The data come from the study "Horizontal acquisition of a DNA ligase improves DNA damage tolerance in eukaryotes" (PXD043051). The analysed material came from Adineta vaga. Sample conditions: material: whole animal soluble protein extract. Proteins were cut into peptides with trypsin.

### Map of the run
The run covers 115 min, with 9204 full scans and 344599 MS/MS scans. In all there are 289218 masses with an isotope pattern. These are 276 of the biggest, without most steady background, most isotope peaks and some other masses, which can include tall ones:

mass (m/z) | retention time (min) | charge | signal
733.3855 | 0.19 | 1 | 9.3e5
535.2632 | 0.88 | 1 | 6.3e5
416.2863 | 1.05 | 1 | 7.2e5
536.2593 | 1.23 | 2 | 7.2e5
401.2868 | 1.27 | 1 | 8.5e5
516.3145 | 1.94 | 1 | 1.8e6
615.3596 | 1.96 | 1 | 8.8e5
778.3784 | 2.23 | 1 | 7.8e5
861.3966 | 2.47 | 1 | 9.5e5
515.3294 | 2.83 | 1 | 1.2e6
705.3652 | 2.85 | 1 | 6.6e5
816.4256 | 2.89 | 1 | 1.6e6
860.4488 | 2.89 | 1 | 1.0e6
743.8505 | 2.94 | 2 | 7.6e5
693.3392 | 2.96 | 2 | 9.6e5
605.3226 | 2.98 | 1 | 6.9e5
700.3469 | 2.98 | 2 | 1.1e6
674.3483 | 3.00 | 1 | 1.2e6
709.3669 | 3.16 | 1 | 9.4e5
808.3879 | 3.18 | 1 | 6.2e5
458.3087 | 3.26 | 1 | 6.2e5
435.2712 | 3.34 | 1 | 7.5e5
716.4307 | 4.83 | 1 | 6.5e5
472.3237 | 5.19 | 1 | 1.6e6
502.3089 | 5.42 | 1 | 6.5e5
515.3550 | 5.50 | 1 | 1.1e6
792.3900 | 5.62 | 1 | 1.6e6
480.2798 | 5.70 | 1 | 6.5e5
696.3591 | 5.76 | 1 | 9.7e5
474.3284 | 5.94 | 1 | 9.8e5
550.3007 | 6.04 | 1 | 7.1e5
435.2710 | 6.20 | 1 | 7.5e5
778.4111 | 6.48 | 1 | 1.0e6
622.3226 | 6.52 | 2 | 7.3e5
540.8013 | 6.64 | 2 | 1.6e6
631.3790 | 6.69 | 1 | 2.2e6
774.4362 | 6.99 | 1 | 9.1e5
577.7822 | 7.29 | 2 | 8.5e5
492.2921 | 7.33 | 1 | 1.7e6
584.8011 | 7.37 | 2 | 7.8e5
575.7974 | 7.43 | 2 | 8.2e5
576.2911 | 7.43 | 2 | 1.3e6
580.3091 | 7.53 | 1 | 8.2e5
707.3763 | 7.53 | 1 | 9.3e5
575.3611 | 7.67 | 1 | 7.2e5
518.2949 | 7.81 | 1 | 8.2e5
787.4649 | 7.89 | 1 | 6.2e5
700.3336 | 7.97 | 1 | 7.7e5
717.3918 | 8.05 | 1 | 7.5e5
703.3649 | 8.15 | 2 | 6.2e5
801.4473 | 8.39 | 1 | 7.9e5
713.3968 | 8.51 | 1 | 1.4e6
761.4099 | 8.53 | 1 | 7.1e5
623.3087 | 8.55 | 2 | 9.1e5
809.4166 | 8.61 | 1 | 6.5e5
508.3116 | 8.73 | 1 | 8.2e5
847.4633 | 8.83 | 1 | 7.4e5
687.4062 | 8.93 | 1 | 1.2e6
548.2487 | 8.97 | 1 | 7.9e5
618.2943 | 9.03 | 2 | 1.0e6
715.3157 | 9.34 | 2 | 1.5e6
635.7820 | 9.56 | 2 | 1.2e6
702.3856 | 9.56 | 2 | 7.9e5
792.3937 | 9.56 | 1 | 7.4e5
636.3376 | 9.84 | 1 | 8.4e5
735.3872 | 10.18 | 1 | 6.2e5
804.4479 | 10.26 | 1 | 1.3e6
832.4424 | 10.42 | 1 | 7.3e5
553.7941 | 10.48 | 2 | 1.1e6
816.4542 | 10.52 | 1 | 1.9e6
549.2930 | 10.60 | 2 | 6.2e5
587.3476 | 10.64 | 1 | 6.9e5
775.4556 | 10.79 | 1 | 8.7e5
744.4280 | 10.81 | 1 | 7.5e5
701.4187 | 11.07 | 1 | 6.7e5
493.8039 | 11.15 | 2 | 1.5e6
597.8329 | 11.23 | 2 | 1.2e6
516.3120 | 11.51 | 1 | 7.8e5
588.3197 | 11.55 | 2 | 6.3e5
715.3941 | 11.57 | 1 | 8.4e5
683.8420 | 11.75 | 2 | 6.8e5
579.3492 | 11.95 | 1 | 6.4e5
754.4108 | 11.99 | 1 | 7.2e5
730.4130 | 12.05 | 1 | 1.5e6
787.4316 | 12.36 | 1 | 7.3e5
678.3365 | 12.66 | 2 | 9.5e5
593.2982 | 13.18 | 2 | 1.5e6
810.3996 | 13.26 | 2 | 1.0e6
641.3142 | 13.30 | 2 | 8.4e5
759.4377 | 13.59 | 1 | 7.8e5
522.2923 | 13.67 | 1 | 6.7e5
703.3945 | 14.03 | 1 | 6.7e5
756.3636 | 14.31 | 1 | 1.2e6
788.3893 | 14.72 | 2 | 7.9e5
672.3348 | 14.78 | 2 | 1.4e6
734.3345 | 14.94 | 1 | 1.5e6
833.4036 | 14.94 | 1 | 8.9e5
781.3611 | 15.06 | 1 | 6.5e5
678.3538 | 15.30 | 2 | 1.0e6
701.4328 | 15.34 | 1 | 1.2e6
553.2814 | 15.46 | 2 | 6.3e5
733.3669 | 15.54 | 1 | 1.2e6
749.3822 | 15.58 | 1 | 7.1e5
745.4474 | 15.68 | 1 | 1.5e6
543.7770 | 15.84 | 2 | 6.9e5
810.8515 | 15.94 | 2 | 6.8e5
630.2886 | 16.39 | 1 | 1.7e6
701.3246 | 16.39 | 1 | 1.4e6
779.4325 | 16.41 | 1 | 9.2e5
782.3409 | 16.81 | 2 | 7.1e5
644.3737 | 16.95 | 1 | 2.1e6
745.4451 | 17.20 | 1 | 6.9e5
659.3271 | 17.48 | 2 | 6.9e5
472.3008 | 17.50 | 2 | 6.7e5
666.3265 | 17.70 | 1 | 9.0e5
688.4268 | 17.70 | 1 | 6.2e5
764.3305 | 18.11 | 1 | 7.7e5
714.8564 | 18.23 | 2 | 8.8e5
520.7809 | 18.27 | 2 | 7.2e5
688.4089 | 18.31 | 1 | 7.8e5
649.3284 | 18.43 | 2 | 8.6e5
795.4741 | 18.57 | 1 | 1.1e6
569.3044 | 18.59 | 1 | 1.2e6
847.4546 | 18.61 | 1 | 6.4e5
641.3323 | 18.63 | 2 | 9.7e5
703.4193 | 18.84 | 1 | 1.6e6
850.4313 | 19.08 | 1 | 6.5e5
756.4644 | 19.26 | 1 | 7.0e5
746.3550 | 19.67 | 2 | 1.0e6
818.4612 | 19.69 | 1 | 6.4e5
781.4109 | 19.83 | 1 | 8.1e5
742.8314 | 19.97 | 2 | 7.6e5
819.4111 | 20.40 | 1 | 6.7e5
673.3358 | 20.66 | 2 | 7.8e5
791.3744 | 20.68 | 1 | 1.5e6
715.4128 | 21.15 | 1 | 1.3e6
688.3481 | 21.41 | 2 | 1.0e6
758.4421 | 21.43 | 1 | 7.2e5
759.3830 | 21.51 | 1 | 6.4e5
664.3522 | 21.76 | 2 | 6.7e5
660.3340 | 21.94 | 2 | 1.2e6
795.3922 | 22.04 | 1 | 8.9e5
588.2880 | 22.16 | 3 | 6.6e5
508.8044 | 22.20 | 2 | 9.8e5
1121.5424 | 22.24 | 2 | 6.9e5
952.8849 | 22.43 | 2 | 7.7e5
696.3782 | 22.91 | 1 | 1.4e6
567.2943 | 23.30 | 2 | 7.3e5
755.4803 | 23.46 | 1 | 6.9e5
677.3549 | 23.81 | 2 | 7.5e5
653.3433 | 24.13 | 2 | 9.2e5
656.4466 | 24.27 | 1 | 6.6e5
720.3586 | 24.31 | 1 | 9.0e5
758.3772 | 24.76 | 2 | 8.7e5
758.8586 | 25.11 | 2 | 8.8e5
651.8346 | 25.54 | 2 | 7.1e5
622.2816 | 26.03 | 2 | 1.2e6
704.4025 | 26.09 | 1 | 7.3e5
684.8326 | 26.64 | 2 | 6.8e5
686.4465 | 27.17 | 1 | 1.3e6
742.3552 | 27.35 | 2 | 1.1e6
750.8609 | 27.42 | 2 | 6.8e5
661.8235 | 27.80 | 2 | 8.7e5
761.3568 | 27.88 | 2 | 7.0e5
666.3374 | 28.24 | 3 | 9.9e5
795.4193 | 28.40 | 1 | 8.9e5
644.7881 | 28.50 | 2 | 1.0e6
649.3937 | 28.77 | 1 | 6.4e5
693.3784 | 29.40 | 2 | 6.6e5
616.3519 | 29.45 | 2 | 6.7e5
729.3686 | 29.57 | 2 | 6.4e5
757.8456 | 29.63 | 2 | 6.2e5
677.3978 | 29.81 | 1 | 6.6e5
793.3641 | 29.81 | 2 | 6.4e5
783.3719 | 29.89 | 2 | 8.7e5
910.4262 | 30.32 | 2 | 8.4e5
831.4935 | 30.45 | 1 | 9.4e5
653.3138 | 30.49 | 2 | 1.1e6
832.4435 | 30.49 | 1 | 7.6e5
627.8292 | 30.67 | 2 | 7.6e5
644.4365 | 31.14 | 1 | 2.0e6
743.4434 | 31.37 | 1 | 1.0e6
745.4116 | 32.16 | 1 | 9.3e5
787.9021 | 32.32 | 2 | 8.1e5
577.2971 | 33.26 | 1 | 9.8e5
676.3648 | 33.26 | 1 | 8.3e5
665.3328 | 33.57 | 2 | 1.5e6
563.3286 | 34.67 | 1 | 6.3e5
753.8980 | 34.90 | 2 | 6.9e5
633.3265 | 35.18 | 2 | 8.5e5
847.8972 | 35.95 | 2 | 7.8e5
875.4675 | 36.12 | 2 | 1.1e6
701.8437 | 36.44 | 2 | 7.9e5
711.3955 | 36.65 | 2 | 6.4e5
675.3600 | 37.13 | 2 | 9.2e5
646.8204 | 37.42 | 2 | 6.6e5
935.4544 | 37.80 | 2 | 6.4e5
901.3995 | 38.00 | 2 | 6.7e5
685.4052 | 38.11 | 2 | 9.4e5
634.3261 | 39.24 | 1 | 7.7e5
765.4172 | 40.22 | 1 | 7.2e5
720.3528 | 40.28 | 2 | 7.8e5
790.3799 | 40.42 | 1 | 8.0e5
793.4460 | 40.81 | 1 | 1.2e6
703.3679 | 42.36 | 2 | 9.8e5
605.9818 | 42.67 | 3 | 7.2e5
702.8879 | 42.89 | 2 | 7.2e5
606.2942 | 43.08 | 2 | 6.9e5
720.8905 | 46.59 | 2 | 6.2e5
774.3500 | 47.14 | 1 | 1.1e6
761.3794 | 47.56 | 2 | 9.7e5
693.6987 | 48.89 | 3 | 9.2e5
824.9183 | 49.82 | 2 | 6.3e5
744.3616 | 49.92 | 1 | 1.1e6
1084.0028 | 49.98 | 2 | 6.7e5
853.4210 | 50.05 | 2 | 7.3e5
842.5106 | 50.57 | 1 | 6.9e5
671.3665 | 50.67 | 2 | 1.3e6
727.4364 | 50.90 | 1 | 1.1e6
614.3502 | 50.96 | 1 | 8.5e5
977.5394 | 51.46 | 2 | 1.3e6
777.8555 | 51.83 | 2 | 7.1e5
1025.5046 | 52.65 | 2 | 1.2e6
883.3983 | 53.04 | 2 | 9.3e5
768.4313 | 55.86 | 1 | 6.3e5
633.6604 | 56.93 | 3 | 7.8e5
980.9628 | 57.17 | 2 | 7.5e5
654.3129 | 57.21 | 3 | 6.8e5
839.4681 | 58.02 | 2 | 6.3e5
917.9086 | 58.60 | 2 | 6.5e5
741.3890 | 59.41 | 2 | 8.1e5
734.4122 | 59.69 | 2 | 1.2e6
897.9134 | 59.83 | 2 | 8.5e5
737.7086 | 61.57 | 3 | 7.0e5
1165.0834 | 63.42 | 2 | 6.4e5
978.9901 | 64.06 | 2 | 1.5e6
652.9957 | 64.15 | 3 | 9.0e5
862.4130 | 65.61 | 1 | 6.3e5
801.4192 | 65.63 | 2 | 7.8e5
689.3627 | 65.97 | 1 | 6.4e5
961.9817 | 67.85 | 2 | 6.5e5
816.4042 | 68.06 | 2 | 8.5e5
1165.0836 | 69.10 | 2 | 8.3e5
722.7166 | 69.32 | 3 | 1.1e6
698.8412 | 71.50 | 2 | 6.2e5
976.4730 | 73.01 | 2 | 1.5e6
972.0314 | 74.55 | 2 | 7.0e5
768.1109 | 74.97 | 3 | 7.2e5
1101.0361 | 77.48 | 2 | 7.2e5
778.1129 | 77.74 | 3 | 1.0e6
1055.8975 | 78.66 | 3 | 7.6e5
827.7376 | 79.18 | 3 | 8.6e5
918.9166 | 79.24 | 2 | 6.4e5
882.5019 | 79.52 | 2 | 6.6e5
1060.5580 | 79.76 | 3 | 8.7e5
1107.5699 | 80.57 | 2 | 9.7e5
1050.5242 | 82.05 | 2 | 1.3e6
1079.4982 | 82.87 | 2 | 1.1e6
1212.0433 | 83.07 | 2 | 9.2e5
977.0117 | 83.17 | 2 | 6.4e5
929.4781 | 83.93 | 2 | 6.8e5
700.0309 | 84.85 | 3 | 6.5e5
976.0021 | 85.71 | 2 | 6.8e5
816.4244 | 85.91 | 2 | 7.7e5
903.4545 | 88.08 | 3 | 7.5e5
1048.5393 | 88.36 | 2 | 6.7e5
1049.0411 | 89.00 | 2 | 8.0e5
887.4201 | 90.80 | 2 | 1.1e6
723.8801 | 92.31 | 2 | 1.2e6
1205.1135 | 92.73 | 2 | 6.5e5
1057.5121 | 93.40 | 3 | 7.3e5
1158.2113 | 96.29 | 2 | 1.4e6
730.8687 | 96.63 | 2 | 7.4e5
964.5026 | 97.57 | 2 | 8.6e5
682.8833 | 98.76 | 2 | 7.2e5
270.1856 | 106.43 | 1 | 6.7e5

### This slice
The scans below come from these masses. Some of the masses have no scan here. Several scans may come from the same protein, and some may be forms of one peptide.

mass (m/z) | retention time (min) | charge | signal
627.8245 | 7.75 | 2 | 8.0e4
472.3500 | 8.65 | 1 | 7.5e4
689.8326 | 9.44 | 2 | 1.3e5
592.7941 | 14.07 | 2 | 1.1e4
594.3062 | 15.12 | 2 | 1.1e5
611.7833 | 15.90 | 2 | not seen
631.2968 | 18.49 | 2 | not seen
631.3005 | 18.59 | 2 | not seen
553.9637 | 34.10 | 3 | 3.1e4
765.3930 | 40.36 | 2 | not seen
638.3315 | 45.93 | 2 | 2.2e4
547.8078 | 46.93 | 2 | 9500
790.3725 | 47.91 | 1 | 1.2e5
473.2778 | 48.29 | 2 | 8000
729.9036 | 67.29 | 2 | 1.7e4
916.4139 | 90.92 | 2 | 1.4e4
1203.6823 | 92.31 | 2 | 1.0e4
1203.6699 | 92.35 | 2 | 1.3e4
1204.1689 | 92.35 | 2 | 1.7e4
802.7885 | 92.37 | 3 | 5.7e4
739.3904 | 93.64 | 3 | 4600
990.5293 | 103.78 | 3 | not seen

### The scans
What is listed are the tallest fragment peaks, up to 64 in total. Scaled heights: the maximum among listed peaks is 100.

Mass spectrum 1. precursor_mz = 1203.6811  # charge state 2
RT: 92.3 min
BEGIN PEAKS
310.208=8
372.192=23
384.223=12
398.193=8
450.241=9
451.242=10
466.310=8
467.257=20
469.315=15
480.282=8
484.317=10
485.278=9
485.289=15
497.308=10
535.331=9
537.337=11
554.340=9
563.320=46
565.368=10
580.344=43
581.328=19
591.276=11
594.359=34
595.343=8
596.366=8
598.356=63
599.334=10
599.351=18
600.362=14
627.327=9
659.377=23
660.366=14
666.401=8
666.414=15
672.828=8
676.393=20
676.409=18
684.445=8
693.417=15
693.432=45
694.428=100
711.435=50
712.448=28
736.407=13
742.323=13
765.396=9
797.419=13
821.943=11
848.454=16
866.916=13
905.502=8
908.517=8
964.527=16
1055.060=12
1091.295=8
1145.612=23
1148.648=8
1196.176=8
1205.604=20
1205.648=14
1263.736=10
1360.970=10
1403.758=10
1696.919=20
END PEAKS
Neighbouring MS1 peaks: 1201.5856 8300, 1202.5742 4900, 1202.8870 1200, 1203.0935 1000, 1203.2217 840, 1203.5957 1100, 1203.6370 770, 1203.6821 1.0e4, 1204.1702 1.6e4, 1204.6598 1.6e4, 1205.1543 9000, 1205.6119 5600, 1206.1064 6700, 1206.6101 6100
Peak labels: nothing assigned
Best match: no reliable match

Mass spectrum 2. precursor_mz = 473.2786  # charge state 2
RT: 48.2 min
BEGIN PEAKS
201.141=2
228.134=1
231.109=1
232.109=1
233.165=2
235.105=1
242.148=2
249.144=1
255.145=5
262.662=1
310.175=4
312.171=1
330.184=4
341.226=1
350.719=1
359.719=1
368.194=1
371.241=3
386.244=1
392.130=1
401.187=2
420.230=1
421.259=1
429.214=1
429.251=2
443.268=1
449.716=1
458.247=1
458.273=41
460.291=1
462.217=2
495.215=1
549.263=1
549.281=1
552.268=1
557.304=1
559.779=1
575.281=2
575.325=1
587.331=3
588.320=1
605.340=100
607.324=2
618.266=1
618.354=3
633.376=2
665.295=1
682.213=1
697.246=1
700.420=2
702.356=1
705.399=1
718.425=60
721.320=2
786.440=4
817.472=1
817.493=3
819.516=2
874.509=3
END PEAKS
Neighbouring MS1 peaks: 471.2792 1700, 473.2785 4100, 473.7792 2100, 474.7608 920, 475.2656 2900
Peak labels: 371.241 y3 | 458.273 y4 | 605.340 y5 | 718.425 y6 | 359.719 y6++ | 817.493 y7 | 874.509 y8 | 228.134 b3 | 575.325 b6 | 255.145 y2-NH3 | 587.331 y5-H2O | 588.320 y5-NH3 | 700.420 y6-H2O | 429.251 y8-NH3++ | 557.304 b6-H2O
Best match: AGVLFSVPR
Chance of being right: 99%

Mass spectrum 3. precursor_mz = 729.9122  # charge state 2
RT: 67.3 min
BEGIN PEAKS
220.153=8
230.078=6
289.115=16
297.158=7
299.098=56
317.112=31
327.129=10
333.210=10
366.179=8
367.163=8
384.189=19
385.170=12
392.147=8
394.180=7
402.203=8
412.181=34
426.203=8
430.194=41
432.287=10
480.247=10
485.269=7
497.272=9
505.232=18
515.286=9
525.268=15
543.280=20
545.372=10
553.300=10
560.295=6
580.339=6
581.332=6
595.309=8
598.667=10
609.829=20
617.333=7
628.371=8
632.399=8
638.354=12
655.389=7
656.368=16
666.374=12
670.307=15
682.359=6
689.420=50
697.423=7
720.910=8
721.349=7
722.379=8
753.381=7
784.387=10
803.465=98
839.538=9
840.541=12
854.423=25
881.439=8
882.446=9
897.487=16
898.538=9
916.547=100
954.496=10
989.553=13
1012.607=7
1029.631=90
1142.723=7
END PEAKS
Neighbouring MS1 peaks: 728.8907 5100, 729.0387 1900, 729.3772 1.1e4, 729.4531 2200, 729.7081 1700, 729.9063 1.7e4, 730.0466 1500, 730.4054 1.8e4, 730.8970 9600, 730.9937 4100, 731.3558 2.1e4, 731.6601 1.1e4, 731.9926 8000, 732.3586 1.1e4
Peak labels: nothing assigned
Best match: unidentified

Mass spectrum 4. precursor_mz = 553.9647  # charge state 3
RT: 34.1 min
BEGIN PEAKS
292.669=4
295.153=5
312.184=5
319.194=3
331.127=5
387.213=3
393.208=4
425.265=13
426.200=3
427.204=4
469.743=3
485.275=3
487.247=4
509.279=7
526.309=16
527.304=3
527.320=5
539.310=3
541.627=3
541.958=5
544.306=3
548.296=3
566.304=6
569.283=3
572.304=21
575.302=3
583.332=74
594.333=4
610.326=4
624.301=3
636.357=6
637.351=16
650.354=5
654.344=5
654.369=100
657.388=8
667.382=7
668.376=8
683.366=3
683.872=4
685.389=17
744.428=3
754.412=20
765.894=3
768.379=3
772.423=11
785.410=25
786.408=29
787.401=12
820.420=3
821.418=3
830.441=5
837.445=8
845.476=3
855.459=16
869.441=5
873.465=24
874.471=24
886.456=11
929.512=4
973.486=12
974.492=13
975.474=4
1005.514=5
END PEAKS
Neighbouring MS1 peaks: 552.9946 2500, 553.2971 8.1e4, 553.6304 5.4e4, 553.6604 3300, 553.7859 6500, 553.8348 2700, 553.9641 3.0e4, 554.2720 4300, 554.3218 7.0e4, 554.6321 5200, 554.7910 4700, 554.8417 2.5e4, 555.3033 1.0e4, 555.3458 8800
Peak labels: nothing assigned
Best match: no confident match

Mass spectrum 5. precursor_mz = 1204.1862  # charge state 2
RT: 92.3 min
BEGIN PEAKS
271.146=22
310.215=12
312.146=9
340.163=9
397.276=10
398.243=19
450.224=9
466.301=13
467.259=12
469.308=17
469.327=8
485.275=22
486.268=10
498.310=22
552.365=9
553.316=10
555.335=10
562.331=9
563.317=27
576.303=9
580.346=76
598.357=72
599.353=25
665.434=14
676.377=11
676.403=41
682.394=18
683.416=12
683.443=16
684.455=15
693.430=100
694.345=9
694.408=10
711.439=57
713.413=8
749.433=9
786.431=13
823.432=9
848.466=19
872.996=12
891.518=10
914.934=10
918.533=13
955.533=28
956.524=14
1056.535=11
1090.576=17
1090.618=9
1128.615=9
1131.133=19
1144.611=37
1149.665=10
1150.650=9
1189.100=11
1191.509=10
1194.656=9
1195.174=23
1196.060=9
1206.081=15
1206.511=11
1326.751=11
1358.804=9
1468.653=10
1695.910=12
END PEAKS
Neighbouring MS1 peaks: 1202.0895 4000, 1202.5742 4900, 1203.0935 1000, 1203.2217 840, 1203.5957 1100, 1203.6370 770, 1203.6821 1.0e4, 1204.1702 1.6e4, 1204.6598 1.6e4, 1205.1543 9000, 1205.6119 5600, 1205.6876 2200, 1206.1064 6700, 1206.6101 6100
Peak labels: 682.394 y5 | 1144.611 y9 | 1695.910 y15 | 848.466 y15++ | 955.533 y17++ | 398.243 b4 | 598.357 b6 | 711.439 b7 | 1149.665 b12 | 580.346 b6-H2O | 693.430 b7-H2O | 694.408 b7-NH3 | 918.533 b9-H2O | 683.443 a7 | 1195.174 parent-NH3++ | 310.215 int VLP | 340.163 int PQGG
Best match: LLNGVTIPQGGVLPHIN[Deamidated]QFLFK isolated at M+1
Chance of being right: 50%
Competing matches: another sequence or form (prob. 50%)

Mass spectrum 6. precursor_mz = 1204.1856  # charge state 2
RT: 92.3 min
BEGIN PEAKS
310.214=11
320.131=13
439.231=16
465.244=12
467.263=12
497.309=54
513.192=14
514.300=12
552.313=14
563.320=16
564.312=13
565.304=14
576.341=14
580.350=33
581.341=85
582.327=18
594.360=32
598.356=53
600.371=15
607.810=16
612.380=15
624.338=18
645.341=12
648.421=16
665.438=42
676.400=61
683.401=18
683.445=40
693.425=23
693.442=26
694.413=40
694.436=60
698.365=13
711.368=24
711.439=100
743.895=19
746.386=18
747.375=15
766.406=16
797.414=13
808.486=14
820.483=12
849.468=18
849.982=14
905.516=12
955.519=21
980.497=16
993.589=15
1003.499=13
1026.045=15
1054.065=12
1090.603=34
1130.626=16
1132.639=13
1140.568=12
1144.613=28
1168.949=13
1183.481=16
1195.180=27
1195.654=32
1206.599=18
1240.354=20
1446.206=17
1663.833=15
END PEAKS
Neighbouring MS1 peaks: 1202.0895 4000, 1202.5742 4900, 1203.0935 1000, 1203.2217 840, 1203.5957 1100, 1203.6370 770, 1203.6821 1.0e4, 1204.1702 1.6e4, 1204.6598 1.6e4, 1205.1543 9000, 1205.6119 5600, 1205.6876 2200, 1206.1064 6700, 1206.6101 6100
Peak labels: 797.414 y6 | 1144.613 y9 | 955.519 y17++ | 1090.603 y20++ | 497.309 b5 | 598.356 b6 | 711.439 b7 | 808.486 b8 | 993.589 b10 | 1130.626 b21++ | 580.350 b6-H2O | 581.341 b6-NH3 | 693.425 b7-H2O | 694.413 b7-NH3 | 1132.639 b12-NH3 | 683.445 a7 | 1195.180 parent-NH3++ | 310.214 int VLP | 439.231 int PQGGV | 552.313 int PQGGVL
Best match: LLNGVTIPQGGVLPHIN[Deamidated]QFLFK isolated at M+1
Chance of being right: 15%
Competing matches: LLNGVTIPQGGVLPHINQ[Deamidated]FLFK isolated at M+1 (prob. 10%); another sequence or form (prob. 75%)

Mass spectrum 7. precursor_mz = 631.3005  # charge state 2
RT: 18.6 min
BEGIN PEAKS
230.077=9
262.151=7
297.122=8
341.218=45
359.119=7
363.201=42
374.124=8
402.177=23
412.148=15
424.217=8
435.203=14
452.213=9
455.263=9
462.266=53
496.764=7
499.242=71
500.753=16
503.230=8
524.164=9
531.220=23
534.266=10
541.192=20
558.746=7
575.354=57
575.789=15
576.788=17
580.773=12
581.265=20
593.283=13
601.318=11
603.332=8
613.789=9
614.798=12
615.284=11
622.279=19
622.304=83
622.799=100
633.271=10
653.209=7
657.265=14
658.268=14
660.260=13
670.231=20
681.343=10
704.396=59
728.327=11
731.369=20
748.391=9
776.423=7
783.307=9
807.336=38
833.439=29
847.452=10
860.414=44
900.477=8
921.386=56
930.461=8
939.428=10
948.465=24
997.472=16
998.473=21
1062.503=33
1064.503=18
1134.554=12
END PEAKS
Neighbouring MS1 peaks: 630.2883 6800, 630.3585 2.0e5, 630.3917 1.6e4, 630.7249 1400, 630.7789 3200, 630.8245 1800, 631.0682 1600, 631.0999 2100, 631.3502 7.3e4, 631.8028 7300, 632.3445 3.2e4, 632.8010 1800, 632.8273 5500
Peak labels: 341.218 y3 | 455.263 y4 | 731.369 y6 | 860.414 y7 | 997.472 y8 | 499.242 y8++ | 580.773 y9++ | 402.177 b3 | 531.220 b4 | 660.260 b5 | 807.336 b6 | 921.386 b7
Best match: TYHEEFNPPK
Chance of being right: 99%

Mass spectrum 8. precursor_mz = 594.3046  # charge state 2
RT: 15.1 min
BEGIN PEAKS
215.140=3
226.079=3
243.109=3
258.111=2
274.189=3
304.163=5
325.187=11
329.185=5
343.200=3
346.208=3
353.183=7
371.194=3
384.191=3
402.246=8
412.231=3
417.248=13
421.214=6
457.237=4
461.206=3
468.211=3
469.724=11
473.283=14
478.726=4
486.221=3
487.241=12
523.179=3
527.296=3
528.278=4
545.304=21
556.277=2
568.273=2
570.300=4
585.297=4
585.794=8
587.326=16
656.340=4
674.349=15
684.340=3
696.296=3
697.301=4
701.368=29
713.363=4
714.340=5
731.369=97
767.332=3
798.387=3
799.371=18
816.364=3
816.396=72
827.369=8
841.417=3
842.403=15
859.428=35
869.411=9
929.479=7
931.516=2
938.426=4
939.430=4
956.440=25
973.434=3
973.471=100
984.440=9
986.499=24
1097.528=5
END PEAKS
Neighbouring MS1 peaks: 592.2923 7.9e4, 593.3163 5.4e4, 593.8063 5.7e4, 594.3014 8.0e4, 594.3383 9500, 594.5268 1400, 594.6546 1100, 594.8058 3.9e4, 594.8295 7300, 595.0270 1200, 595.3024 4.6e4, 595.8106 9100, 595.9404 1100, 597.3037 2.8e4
Peak labels: 304.163 y2 | 417.248 y3 | 545.304 y4 | 674.349 y5 | 731.369 y6 | 859.428 y7 | 973.471 y8 | 487.241 y8++ | 215.140 b2 | 329.185 b3 | 457.237 b4 | 527.296 y4-H2O | 528.278 y4-NH3 | 656.340 y5-H2O | 713.363 y6-H2O | 714.340 y6-NH3 | 841.417 y7-H2O | 842.403 y7-NH3 | 421.214 y7-H2O++ | 956.440 y8-NH3 | 478.726 y8-NH3++ | 585.297 parent-H2O++ | 585.794 parent-NH3++ | 243.109 int NQ | 258.111 int EQ | 353.183 int EQL-H2O | 371.194 int EQL
Best match: TINQGEQLER
Chance of being right: 99%

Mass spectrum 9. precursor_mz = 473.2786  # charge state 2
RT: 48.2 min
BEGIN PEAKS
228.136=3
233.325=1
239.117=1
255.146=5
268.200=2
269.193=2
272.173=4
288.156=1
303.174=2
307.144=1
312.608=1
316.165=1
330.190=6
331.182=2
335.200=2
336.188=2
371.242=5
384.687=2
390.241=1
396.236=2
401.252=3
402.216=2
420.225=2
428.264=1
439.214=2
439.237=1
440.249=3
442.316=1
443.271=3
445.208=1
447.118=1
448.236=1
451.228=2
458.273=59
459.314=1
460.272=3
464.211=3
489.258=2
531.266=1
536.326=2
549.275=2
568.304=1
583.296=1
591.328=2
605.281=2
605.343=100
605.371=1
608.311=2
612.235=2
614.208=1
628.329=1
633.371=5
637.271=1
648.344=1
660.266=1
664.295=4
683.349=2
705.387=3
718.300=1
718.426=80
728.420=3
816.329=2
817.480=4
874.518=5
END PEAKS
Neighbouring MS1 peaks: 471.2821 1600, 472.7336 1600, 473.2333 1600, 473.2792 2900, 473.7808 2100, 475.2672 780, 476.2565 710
Same precursor as scan 2 and at about the same time. Shared peaks include scan 2's b3, y3, y4, y5, y6 and y8.
Peak labels: 272.173 y2 | 371.242 y3 | 458.273 y4 | 605.343 y5 | 303.174 y5++ | 718.426 y6 | 874.518 y8 | 228.136 b3 | 255.146 y2-NH3
Best match: AGVLFSVPR
Chance of being right: 99%

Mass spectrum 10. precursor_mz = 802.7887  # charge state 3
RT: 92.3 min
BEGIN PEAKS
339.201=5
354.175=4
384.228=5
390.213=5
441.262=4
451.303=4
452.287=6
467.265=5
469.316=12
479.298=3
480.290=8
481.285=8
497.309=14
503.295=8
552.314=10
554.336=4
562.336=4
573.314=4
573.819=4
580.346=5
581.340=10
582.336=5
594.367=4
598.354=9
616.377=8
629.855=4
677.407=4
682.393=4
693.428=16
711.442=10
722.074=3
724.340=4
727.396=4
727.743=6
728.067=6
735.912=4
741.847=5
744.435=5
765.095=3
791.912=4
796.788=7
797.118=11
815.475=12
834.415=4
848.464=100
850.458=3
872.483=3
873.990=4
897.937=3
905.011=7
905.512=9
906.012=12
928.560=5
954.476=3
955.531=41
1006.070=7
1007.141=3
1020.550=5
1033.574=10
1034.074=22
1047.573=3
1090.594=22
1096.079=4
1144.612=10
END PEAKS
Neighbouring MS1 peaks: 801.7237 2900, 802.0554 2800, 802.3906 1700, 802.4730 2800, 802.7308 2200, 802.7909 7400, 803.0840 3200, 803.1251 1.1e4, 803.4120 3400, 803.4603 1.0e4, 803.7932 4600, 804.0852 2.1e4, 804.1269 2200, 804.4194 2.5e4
Peak labels: 554.336 y4 | 682.393 y5 | 1047.573 y8 | 1144.612 y9 | 735.912 y13++ | 848.464 y15++ | 905.011 y16++ | 955.531 y17++ | 1033.574 y19++ | 1090.594 y20++ | 765.095 y21+++ | 497.309 b5 | 598.354 b6 | 711.442 b7 | 727.396 y13-NH3++ | 479.298 b5-H2O | 480.290 b5-NH3 | 580.346 b6-H2O | 581.340 b6-NH3 | 693.428 b7-H2O | 469.316 a5 | 796.788 parent-H2O+++ | 797.118 parent-NH3+++ | 339.201 int IPQ | 384.228 int LNGV | 552.314 int PQGGVL | 905.512 y16++ isotope | 906.012 y16++ 2nd isotope | 1034.074 y19++ isotope
Best match: LLNGVTIPQGGVLPHIN[Deamidated]QFLFK
Chance of being right: 85%
Competing matches: another sequence or form (prob. 15%)

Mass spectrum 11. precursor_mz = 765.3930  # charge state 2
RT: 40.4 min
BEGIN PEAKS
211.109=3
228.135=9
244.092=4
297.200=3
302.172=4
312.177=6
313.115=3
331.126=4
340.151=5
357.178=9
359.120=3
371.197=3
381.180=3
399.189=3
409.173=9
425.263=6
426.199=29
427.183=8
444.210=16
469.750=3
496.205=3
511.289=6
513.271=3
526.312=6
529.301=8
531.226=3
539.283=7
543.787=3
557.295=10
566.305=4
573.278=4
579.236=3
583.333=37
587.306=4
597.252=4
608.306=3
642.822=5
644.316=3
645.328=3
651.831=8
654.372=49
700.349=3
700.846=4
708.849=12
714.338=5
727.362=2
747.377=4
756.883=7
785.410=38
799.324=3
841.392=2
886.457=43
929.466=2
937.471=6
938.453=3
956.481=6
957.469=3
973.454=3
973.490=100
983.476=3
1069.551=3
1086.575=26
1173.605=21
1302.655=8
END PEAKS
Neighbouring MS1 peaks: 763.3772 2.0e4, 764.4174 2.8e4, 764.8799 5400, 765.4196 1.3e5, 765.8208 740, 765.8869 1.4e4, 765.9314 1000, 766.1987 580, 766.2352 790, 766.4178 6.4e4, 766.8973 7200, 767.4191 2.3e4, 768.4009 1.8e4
Peak labels: nothing assigned
Best match: not identified

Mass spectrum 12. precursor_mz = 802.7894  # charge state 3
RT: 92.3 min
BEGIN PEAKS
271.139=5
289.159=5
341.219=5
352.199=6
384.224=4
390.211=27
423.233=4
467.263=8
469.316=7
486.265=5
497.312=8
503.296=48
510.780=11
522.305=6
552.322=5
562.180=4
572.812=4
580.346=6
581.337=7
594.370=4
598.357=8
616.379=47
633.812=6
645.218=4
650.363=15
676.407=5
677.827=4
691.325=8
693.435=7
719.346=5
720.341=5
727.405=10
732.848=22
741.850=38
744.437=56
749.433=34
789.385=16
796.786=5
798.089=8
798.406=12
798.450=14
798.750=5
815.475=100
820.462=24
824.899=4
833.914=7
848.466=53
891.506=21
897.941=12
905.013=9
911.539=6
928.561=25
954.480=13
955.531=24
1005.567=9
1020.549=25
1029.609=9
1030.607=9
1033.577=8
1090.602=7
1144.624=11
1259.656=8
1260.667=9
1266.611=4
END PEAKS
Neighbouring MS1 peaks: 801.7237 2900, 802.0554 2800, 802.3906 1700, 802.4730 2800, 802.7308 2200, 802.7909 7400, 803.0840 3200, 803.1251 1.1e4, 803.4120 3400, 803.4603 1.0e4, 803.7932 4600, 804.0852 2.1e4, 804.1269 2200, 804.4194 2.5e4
The same precursor as scan 10 and at about the same time. Shared peaks include that scan's b5, b6, y9, y15++, y16++, y17++, y19++ and y20++.
Peak labels: 1144.624 y9 | 572.812 y9++ | 848.466 y15++ | 905.013 y16++ | 955.531 y17++ | 1033.577 y19++ | 1090.602 y20++ | 727.405 y20+++ | 341.219 b3 | 497.312 b5 | 598.357 b6 | 580.346 b6-H2O | 693.435 b7-H2O | 469.316 a5 | 796.786 parent-H2O+++
Best match: LLNGVTIPQGGVLPHIN[Deamidated]QFLFK
Chance of being right: 50%
Competing matches: LLNGVTIPQGGVLPHINQ[Deamidated]FLFK (prob. 30%); another sequence or form (prob. 20%)
These differ only in where the modification sits.

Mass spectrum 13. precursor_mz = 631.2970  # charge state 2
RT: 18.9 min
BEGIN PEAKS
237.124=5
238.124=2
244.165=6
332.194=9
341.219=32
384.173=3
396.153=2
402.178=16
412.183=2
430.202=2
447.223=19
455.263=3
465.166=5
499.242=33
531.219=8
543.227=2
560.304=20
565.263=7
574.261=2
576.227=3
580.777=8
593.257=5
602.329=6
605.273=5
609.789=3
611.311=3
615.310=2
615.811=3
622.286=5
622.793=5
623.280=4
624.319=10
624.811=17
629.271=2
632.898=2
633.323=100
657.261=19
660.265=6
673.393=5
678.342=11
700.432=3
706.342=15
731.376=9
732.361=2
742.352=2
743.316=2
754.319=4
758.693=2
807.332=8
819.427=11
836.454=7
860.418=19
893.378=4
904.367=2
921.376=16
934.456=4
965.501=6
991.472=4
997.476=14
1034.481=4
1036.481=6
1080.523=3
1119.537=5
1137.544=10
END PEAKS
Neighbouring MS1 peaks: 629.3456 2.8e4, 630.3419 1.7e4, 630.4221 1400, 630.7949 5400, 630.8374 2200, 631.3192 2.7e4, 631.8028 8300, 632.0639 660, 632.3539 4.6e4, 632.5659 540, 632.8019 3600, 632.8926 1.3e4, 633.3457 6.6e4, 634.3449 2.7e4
The same precursor as scan 7 and at about the same time. The peaks in common include that scan's b7, y3, y4, y6, y7, y8, y8++ and y9++.
Peak labels: 244.165 y2 | 341.219 y3 | 455.263 y4 | 602.329 y5 | 731.376 y6 | 860.418 y7 | 997.476 y8 | 499.242 y8++ | 580.777 y9++ | 402.178 b3 | 531.219 b4 | 660.265 b5 | 807.332 b6 | 921.376 b7 | 237.124 a2 | 893.378 a7 | 622.286 parent-H2O++ | 396.153 int HEE | 622.793 parent-H2O++ isotope
Best match: TYHEEFNPPK
Chance of being right: 99%

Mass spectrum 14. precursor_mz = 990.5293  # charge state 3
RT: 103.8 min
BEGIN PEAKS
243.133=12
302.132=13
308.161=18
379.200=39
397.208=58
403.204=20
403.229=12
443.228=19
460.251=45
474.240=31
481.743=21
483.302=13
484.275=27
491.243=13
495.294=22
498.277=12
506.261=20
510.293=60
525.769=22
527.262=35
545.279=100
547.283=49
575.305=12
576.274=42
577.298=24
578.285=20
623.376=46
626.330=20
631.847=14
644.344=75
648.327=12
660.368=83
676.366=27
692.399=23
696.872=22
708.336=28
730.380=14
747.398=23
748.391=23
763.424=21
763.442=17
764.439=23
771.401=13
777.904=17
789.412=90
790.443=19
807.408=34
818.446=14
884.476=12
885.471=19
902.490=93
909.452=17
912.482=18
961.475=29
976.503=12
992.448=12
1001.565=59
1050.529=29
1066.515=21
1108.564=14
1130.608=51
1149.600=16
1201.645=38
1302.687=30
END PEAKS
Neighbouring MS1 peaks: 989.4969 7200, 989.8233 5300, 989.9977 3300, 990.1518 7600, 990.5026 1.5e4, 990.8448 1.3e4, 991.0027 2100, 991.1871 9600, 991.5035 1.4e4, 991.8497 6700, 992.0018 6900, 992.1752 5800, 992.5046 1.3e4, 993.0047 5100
Peak labels: 403.229 y4 | 460.251 y5 | 547.283 y6 | 660.368 y7 | 789.412 y8 | 902.490 y9 | 1001.565 y10 | 1130.608 y11 | 1201.645 y12 | 1302.687 y13 | 403.204 b4 | 474.240 b5 | 545.279 b6 | 644.344 b7 | 807.408 b8 | 1050.529 b11 | 1149.600 b12 | 443.228 y5-NH3 | 771.401 y8-H2O | 884.476 y9-H2O | 885.471 y9-NH3 | 527.262 b6-H2O | 626.330 b7-H2O | 961.475 b10-H2O | 243.133 int IE | 302.132 int TAE
Best match: VTMAAAVYTAAVIEYLTAEVLELSGNAAK
Chance of being right: 99%

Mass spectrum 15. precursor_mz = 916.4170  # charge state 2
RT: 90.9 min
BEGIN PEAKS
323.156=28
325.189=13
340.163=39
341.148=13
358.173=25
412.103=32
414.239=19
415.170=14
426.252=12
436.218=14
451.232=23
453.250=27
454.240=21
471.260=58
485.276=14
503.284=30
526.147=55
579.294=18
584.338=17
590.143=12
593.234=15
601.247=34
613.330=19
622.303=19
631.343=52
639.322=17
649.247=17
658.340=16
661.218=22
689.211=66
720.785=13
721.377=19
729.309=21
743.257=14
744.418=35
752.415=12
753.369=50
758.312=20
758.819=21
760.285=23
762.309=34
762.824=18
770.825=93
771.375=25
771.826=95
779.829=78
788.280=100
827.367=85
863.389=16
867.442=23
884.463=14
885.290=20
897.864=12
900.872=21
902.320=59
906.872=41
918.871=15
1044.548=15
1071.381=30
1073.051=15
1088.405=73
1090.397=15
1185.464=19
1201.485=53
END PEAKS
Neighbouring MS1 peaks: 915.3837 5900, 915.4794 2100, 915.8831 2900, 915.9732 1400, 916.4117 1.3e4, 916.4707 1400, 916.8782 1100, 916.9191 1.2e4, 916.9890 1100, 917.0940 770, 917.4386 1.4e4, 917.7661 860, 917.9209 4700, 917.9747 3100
Peak labels: nothing assigned
Best match: unknown

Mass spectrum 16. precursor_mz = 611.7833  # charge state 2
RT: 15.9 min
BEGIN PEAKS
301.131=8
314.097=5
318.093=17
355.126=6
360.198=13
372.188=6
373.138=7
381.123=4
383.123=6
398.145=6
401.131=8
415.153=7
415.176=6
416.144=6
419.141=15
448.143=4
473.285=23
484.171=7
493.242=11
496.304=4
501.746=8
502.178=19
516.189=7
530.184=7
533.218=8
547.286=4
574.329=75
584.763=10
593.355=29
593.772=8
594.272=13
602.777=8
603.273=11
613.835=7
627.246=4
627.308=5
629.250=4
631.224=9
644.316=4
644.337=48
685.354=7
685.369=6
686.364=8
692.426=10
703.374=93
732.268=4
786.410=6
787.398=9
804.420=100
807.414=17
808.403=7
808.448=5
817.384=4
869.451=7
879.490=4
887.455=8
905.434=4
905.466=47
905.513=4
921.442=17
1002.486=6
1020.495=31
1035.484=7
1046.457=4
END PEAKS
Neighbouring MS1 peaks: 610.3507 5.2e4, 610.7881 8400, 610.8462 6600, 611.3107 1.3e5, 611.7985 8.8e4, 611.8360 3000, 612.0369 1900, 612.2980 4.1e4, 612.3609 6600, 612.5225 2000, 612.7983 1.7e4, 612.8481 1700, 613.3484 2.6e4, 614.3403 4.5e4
Peak labels: 360.198 y3 | 473.285 y4 | 574.329 y5 | 703.374 y6 | 804.420 y7 | 905.466 y8 | 1020.495 y9 | 318.093 b3 | 419.141 b4 | 685.369 y6-H2O | 786.410 y7-H2O | 787.398 y7-NH3 | 887.455 y8-H2O | 1002.486 y9-H2O | 501.746 y9-H2O++ | 401.131 b4-H2O | 502.178 b5-H2O | 631.224 b6-H2O | 732.268 b7-H2O | 602.777 parent-H2O++ | 603.273 parent-NH3++
Best match: SDDTTETLNAR
Chance of being right: 99%

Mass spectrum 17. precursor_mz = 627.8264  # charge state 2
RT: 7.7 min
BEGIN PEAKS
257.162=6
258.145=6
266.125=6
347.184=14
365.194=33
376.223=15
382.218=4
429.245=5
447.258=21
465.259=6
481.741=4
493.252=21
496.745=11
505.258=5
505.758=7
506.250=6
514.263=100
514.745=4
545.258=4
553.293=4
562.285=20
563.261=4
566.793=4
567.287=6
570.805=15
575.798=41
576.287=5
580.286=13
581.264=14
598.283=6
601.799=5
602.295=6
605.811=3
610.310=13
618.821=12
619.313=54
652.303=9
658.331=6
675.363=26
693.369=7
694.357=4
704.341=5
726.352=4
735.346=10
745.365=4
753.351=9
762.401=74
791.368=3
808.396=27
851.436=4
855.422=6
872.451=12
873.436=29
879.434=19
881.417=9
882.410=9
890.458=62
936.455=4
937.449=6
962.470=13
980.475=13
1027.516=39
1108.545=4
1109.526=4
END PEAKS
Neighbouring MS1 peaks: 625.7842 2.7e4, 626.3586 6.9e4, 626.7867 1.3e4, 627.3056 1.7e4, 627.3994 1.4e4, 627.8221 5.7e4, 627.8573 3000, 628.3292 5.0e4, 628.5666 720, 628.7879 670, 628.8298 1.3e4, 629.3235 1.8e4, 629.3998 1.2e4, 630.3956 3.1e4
Peak labels: 376.223 y3 | 447.258 y4 | 562.285 y5 | 675.363 y6 | 762.401 y7 | 890.458 y8 | 1027.516 y9 | 514.263 y9++ | 570.805 y10++ | 365.194 b3 | 493.252 b4 | 580.286 b5 | 693.369 b6 | 347.184 b6++ | 808.396 b7 | 879.434 b8 | 980.475 b9 | 1108.545 b10 | 257.162 y2-H2O | 258.145 y2-NH3 | 429.245 y4-H2O | 545.258 y5-NH3 | 872.451 y8-H2O | 873.436 y8-NH3 | 505.258 y9-H2O++ | 563.261 b5-NH3 | 791.368 b7-NH3 | 962.470 b9-H2O | 481.741 b9-H2O++ | 465.259 a4 | 851.436 a8 | 618.821 parent-H2O++ | 619.313 parent-NH3++ | 266.125 int HQ
Best match: NIHQSIDATQK
Chance of being right: 99%

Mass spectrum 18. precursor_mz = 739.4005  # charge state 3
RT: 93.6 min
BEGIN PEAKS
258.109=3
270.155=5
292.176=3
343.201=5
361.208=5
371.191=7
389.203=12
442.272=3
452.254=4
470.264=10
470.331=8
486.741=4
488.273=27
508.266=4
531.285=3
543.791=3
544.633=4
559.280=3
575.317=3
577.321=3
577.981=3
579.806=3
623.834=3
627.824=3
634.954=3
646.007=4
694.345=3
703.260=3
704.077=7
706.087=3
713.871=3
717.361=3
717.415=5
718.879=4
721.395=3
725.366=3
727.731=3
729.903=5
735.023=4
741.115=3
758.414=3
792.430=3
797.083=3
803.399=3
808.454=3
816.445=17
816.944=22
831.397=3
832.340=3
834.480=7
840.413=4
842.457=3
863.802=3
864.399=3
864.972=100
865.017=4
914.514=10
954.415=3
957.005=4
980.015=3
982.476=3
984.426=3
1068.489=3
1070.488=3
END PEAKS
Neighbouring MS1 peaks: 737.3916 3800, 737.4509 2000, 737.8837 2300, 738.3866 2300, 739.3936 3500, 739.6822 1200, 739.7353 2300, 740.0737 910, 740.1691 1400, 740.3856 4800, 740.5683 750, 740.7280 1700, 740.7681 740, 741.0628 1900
Peak labels: 470.331 y4 | 816.445 y13++ | 864.972 y14++ | 914.514 y15++ | 389.203 b4 | 488.273 b5 | 258.109 b3-H2O | 371.191 b4-H2O | 470.264 b5-H2O | 361.208 a4 | 816.944 y13++ isotope
Best match: TSSLVPPPDYFDKIWPLLK
Chance of being right: 60%
Competing matches: another sequence or form (prob. 40%)

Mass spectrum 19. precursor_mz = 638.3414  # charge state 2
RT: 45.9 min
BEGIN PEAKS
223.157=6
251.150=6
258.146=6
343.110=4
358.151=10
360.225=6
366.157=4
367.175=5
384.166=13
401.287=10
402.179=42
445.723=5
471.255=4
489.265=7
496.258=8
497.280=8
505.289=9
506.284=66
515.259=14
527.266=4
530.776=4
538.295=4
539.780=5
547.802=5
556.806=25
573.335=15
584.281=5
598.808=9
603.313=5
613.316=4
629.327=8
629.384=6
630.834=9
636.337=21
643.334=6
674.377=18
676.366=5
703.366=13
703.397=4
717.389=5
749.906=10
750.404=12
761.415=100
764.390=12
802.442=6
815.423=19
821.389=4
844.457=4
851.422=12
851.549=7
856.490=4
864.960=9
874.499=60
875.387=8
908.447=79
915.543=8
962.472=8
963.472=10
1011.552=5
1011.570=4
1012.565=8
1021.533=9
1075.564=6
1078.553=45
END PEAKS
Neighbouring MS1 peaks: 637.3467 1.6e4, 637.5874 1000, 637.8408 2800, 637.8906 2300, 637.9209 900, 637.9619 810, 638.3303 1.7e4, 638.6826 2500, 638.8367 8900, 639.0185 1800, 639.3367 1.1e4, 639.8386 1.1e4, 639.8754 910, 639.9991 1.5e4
Peak labels: 401.287 y3 | 573.335 y5 | 674.377 y6 | 761.415 y7 | 874.499 y8 | 402.179 b3 | 515.259 b4 | 875.387 b8 | 856.490 y8-H2O | 384.166 b3-H2O | 584.281 b5-H2O | 629.327 parent-H2O++
Best match: IC[Carbamidomethyl]QLSTGDLLR
Chance of being right: 90%

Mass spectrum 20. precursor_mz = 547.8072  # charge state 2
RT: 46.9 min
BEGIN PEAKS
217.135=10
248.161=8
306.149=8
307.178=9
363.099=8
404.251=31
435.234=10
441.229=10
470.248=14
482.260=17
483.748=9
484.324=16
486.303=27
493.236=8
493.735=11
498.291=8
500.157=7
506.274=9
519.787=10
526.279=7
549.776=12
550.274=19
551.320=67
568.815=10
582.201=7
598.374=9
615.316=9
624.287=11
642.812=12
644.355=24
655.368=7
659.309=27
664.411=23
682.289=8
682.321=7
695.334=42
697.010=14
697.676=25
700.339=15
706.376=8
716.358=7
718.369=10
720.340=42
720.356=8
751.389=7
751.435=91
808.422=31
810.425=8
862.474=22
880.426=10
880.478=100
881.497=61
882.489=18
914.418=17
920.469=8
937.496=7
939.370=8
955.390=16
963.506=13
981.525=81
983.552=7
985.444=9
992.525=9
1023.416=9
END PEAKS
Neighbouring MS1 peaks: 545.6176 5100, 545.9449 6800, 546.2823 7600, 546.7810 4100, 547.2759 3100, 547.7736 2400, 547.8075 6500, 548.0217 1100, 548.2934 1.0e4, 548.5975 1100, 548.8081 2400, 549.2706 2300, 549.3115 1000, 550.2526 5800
Peak labels: 248.161 y2 | 404.251 y4 | 551.320 y5 | 664.411 y6 | 751.435 y7 | 880.478 y8 | 981.525 y9 | 862.474 y8-H2O | 482.260 y9-H2O++
Best match: ITESLFGVTK
Chance of being right: 99%

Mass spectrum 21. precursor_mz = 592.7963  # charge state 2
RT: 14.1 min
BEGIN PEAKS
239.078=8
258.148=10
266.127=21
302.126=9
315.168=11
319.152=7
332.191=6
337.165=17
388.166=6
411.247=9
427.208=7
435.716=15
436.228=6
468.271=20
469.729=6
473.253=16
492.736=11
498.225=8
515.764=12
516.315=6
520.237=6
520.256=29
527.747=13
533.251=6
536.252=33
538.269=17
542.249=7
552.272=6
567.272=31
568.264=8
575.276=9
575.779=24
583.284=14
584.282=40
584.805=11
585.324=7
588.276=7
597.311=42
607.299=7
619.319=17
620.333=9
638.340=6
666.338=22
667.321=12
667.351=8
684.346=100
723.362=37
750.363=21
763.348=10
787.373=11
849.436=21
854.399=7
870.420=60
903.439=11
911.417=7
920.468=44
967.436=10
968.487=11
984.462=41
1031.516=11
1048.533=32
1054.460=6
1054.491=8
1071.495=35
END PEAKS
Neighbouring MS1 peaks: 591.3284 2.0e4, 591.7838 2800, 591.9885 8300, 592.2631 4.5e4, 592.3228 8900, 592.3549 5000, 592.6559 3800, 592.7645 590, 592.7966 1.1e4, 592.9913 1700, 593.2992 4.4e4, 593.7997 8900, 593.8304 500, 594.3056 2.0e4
Peak labels: nothing assigned
Best match: unassigned
Seems to contain ions of: HQAVMVGMGQK, charge 2, m/z 593.30; its peaks: 266.127 b2 | 332.191 y3 | 436.228 b4 | 520.256 y5 | 567.272 b5 | 619.319 y6 | 666.338 b6 | 723.362 b7 | 750.363 y7 | 849.436 y8 | 854.399 b8 | 911.417 b9 | 920.468 y9 | 1048.533 y10

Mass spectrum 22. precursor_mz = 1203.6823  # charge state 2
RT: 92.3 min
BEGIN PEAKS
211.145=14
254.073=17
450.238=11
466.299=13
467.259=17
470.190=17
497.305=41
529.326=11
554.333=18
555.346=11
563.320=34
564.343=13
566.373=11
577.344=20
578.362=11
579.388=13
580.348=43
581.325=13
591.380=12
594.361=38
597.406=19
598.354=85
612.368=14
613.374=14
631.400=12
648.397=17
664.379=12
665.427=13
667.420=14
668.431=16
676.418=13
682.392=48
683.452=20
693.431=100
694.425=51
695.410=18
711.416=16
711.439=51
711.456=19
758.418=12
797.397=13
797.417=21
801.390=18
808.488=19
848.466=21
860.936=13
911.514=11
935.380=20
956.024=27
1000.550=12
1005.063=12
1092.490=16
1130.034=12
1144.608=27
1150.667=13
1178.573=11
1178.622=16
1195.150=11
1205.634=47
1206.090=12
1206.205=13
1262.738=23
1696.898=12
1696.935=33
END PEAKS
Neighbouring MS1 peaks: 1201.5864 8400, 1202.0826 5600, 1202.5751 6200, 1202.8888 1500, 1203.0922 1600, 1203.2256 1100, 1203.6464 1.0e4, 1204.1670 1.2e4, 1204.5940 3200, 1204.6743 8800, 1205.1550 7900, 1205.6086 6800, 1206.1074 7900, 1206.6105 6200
The same neutral mass as scan 10, at another charge and at about the same time. Shared peaks include that scan's b5, b6, b7, y4, y5, y9 and y15++.
Peak labels: 554.333 y4 | 682.392 y5 | 797.417 y6 | 1144.608 y9 | 848.466 y15++ | 1005.063 y18++ | 497.305 b5 | 598.354 b6 | 711.439 b7 | 808.488 b8 | 1262.738 b13 | 1000.550 b19++ | 580.348 b6-H2O | 581.325 b6-NH3 | 693.431 b7-H2O | 211.145 int IP
Best match: LLNGVTIPQGGVLPHIN[Deamidated]QFLFK
Chance of being right: 90%

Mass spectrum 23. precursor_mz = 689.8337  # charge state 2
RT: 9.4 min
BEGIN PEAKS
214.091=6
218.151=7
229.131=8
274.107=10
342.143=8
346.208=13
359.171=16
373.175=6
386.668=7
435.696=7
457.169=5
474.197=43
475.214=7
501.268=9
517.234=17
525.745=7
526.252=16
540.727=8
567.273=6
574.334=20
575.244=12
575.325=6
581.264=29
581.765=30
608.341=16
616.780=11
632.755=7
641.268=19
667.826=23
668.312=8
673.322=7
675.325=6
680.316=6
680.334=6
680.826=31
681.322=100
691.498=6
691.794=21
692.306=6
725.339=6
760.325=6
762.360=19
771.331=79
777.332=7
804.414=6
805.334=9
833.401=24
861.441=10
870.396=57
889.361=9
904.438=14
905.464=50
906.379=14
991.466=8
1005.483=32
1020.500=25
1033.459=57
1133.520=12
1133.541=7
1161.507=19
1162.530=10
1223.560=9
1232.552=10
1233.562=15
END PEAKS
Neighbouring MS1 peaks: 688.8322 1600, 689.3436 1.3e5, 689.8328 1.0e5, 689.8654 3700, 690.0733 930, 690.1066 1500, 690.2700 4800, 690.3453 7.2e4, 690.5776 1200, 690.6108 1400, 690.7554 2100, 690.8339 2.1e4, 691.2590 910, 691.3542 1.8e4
Compared with scan 16, this peptide measures about 156.10 Da heavier. The peaks in common include scan 16's y5, y7, y8 and y9. Shifted by that mass: scan 16's b3 to 474.197 (b4 here), b4 to 575.244 (b5 here).
Peak labels: 574.334 y5 | 804.414 y7 | 905.464 y8 | 1020.500 y9 | 359.171 b3 | 474.197 b4 | 575.244 b5 | 805.334 b7 | 906.379 b8 | 1133.520 b10 | 229.131 y2-NH3 | 342.143 b3-NH3 | 457.169 b4-NH3 | 889.361 b8-NH3 | 680.826 parent-H2O++ | 681.322 parent-NH3++
Best match: RSDDTTETLNAR
Chance of being right: 90%
Further peaks fit a co-eluting peptide: PATRDDDVYQAK, charge 2, m/z 689.84; its peaks: 218.151 y2 | 346.208 y3 | 608.341 y5 | 771.331 b7 | 870.396 b8 | 1033.459 b9 | 1232.552 b11

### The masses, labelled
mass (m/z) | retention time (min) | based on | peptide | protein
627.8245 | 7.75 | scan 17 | NIHQSIDATQK | a variant or close relative of Adenylate kinase active site lid domain-containing protein (A0A814PTE2)
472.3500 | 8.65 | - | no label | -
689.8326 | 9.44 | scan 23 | RSDDTTETLNAR | Adenylate kinase active site lid domain-containing protein (A0A814PTE2)
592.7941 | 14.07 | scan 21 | no label | -
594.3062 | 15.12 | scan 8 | TINQGEQLER | Adenylate kinase active site lid domain-containing protein (A0A814PTE2)
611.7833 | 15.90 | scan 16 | SDDTTETLNAR | Adenylate kinase active site lid domain-containing protein (A0A814PTE2)
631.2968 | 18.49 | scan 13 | TYHEEFNPPK | Adenylate kinase active site lid domain-containing protein (A0A814PTE2)
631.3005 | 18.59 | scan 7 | TYHEEFNPPK | Adenylate kinase active site lid domain-containing protein (A0A814PTE2)
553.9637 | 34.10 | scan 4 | no label | -
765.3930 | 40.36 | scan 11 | no label | -
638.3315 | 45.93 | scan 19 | IC[Carbamidomethyl]QLSTGDLLR | Adenylate kinase active site lid domain-containing protein (A0A814PTE2)
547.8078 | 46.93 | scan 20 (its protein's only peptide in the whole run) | ITESLFGVTK | Aldose 1-epimerase (A0A814GWS4) (rests on one peptide)
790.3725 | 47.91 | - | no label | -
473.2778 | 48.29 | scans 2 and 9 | AGVLFSVPR | Histone H2A (A0A813YE55)
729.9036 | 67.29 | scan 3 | no label | -
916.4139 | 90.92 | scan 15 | no label | -
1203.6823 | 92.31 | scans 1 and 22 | LLNGVTIPQGGVLPHIN[Deamidated]QFLFK | Histone H2A (A0A813YE55)
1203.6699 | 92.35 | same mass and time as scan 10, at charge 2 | LLNGVTIPQGGVLPHIN[Deamidated]QFLFK | Histone H2A (A0A813YE55)
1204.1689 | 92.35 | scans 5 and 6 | LLNGVTIPQGGVLPHIN[Deamidated]QFLFK isolated at M+1 (uncertain) | Histone H2A (A0A813YE55), if the peptide is right
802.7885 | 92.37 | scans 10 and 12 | LLNGVTIPQGGVLPHIN[Deamidated]QFLFK | Histone H2A (A0A813YE55)
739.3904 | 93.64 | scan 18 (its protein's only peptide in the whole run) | TSSLVPPPDYFDKIWPLLK (uncertain) | Cullin-4 (A0A819RCP7), if the peptide is right (rests on one peptide)
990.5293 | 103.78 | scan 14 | VTMAAAVYTAAVIEYLTAEVLELSGNAAK | Histone H2A (A0A813YE55)

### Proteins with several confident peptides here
- Scans 2, 9, 10, 14 and 22: 3 peptides of Histone H2A (EDS130_LOCUS8883, A0A813YE55, Adineta ricciae). These scans cover residues 24-32, 46-74 and 99-120 of its 185 residues. Scans 5, 6 and 12 may belong here too.
- Scans 7, 8, 13, 16, 17, 19 and 23: 6 peptides of Adenylate kinase active site lid domain-containing protein (OKA104_LOCUS8034, A0A814PTE2, Adineta steineri) or of its close relatives.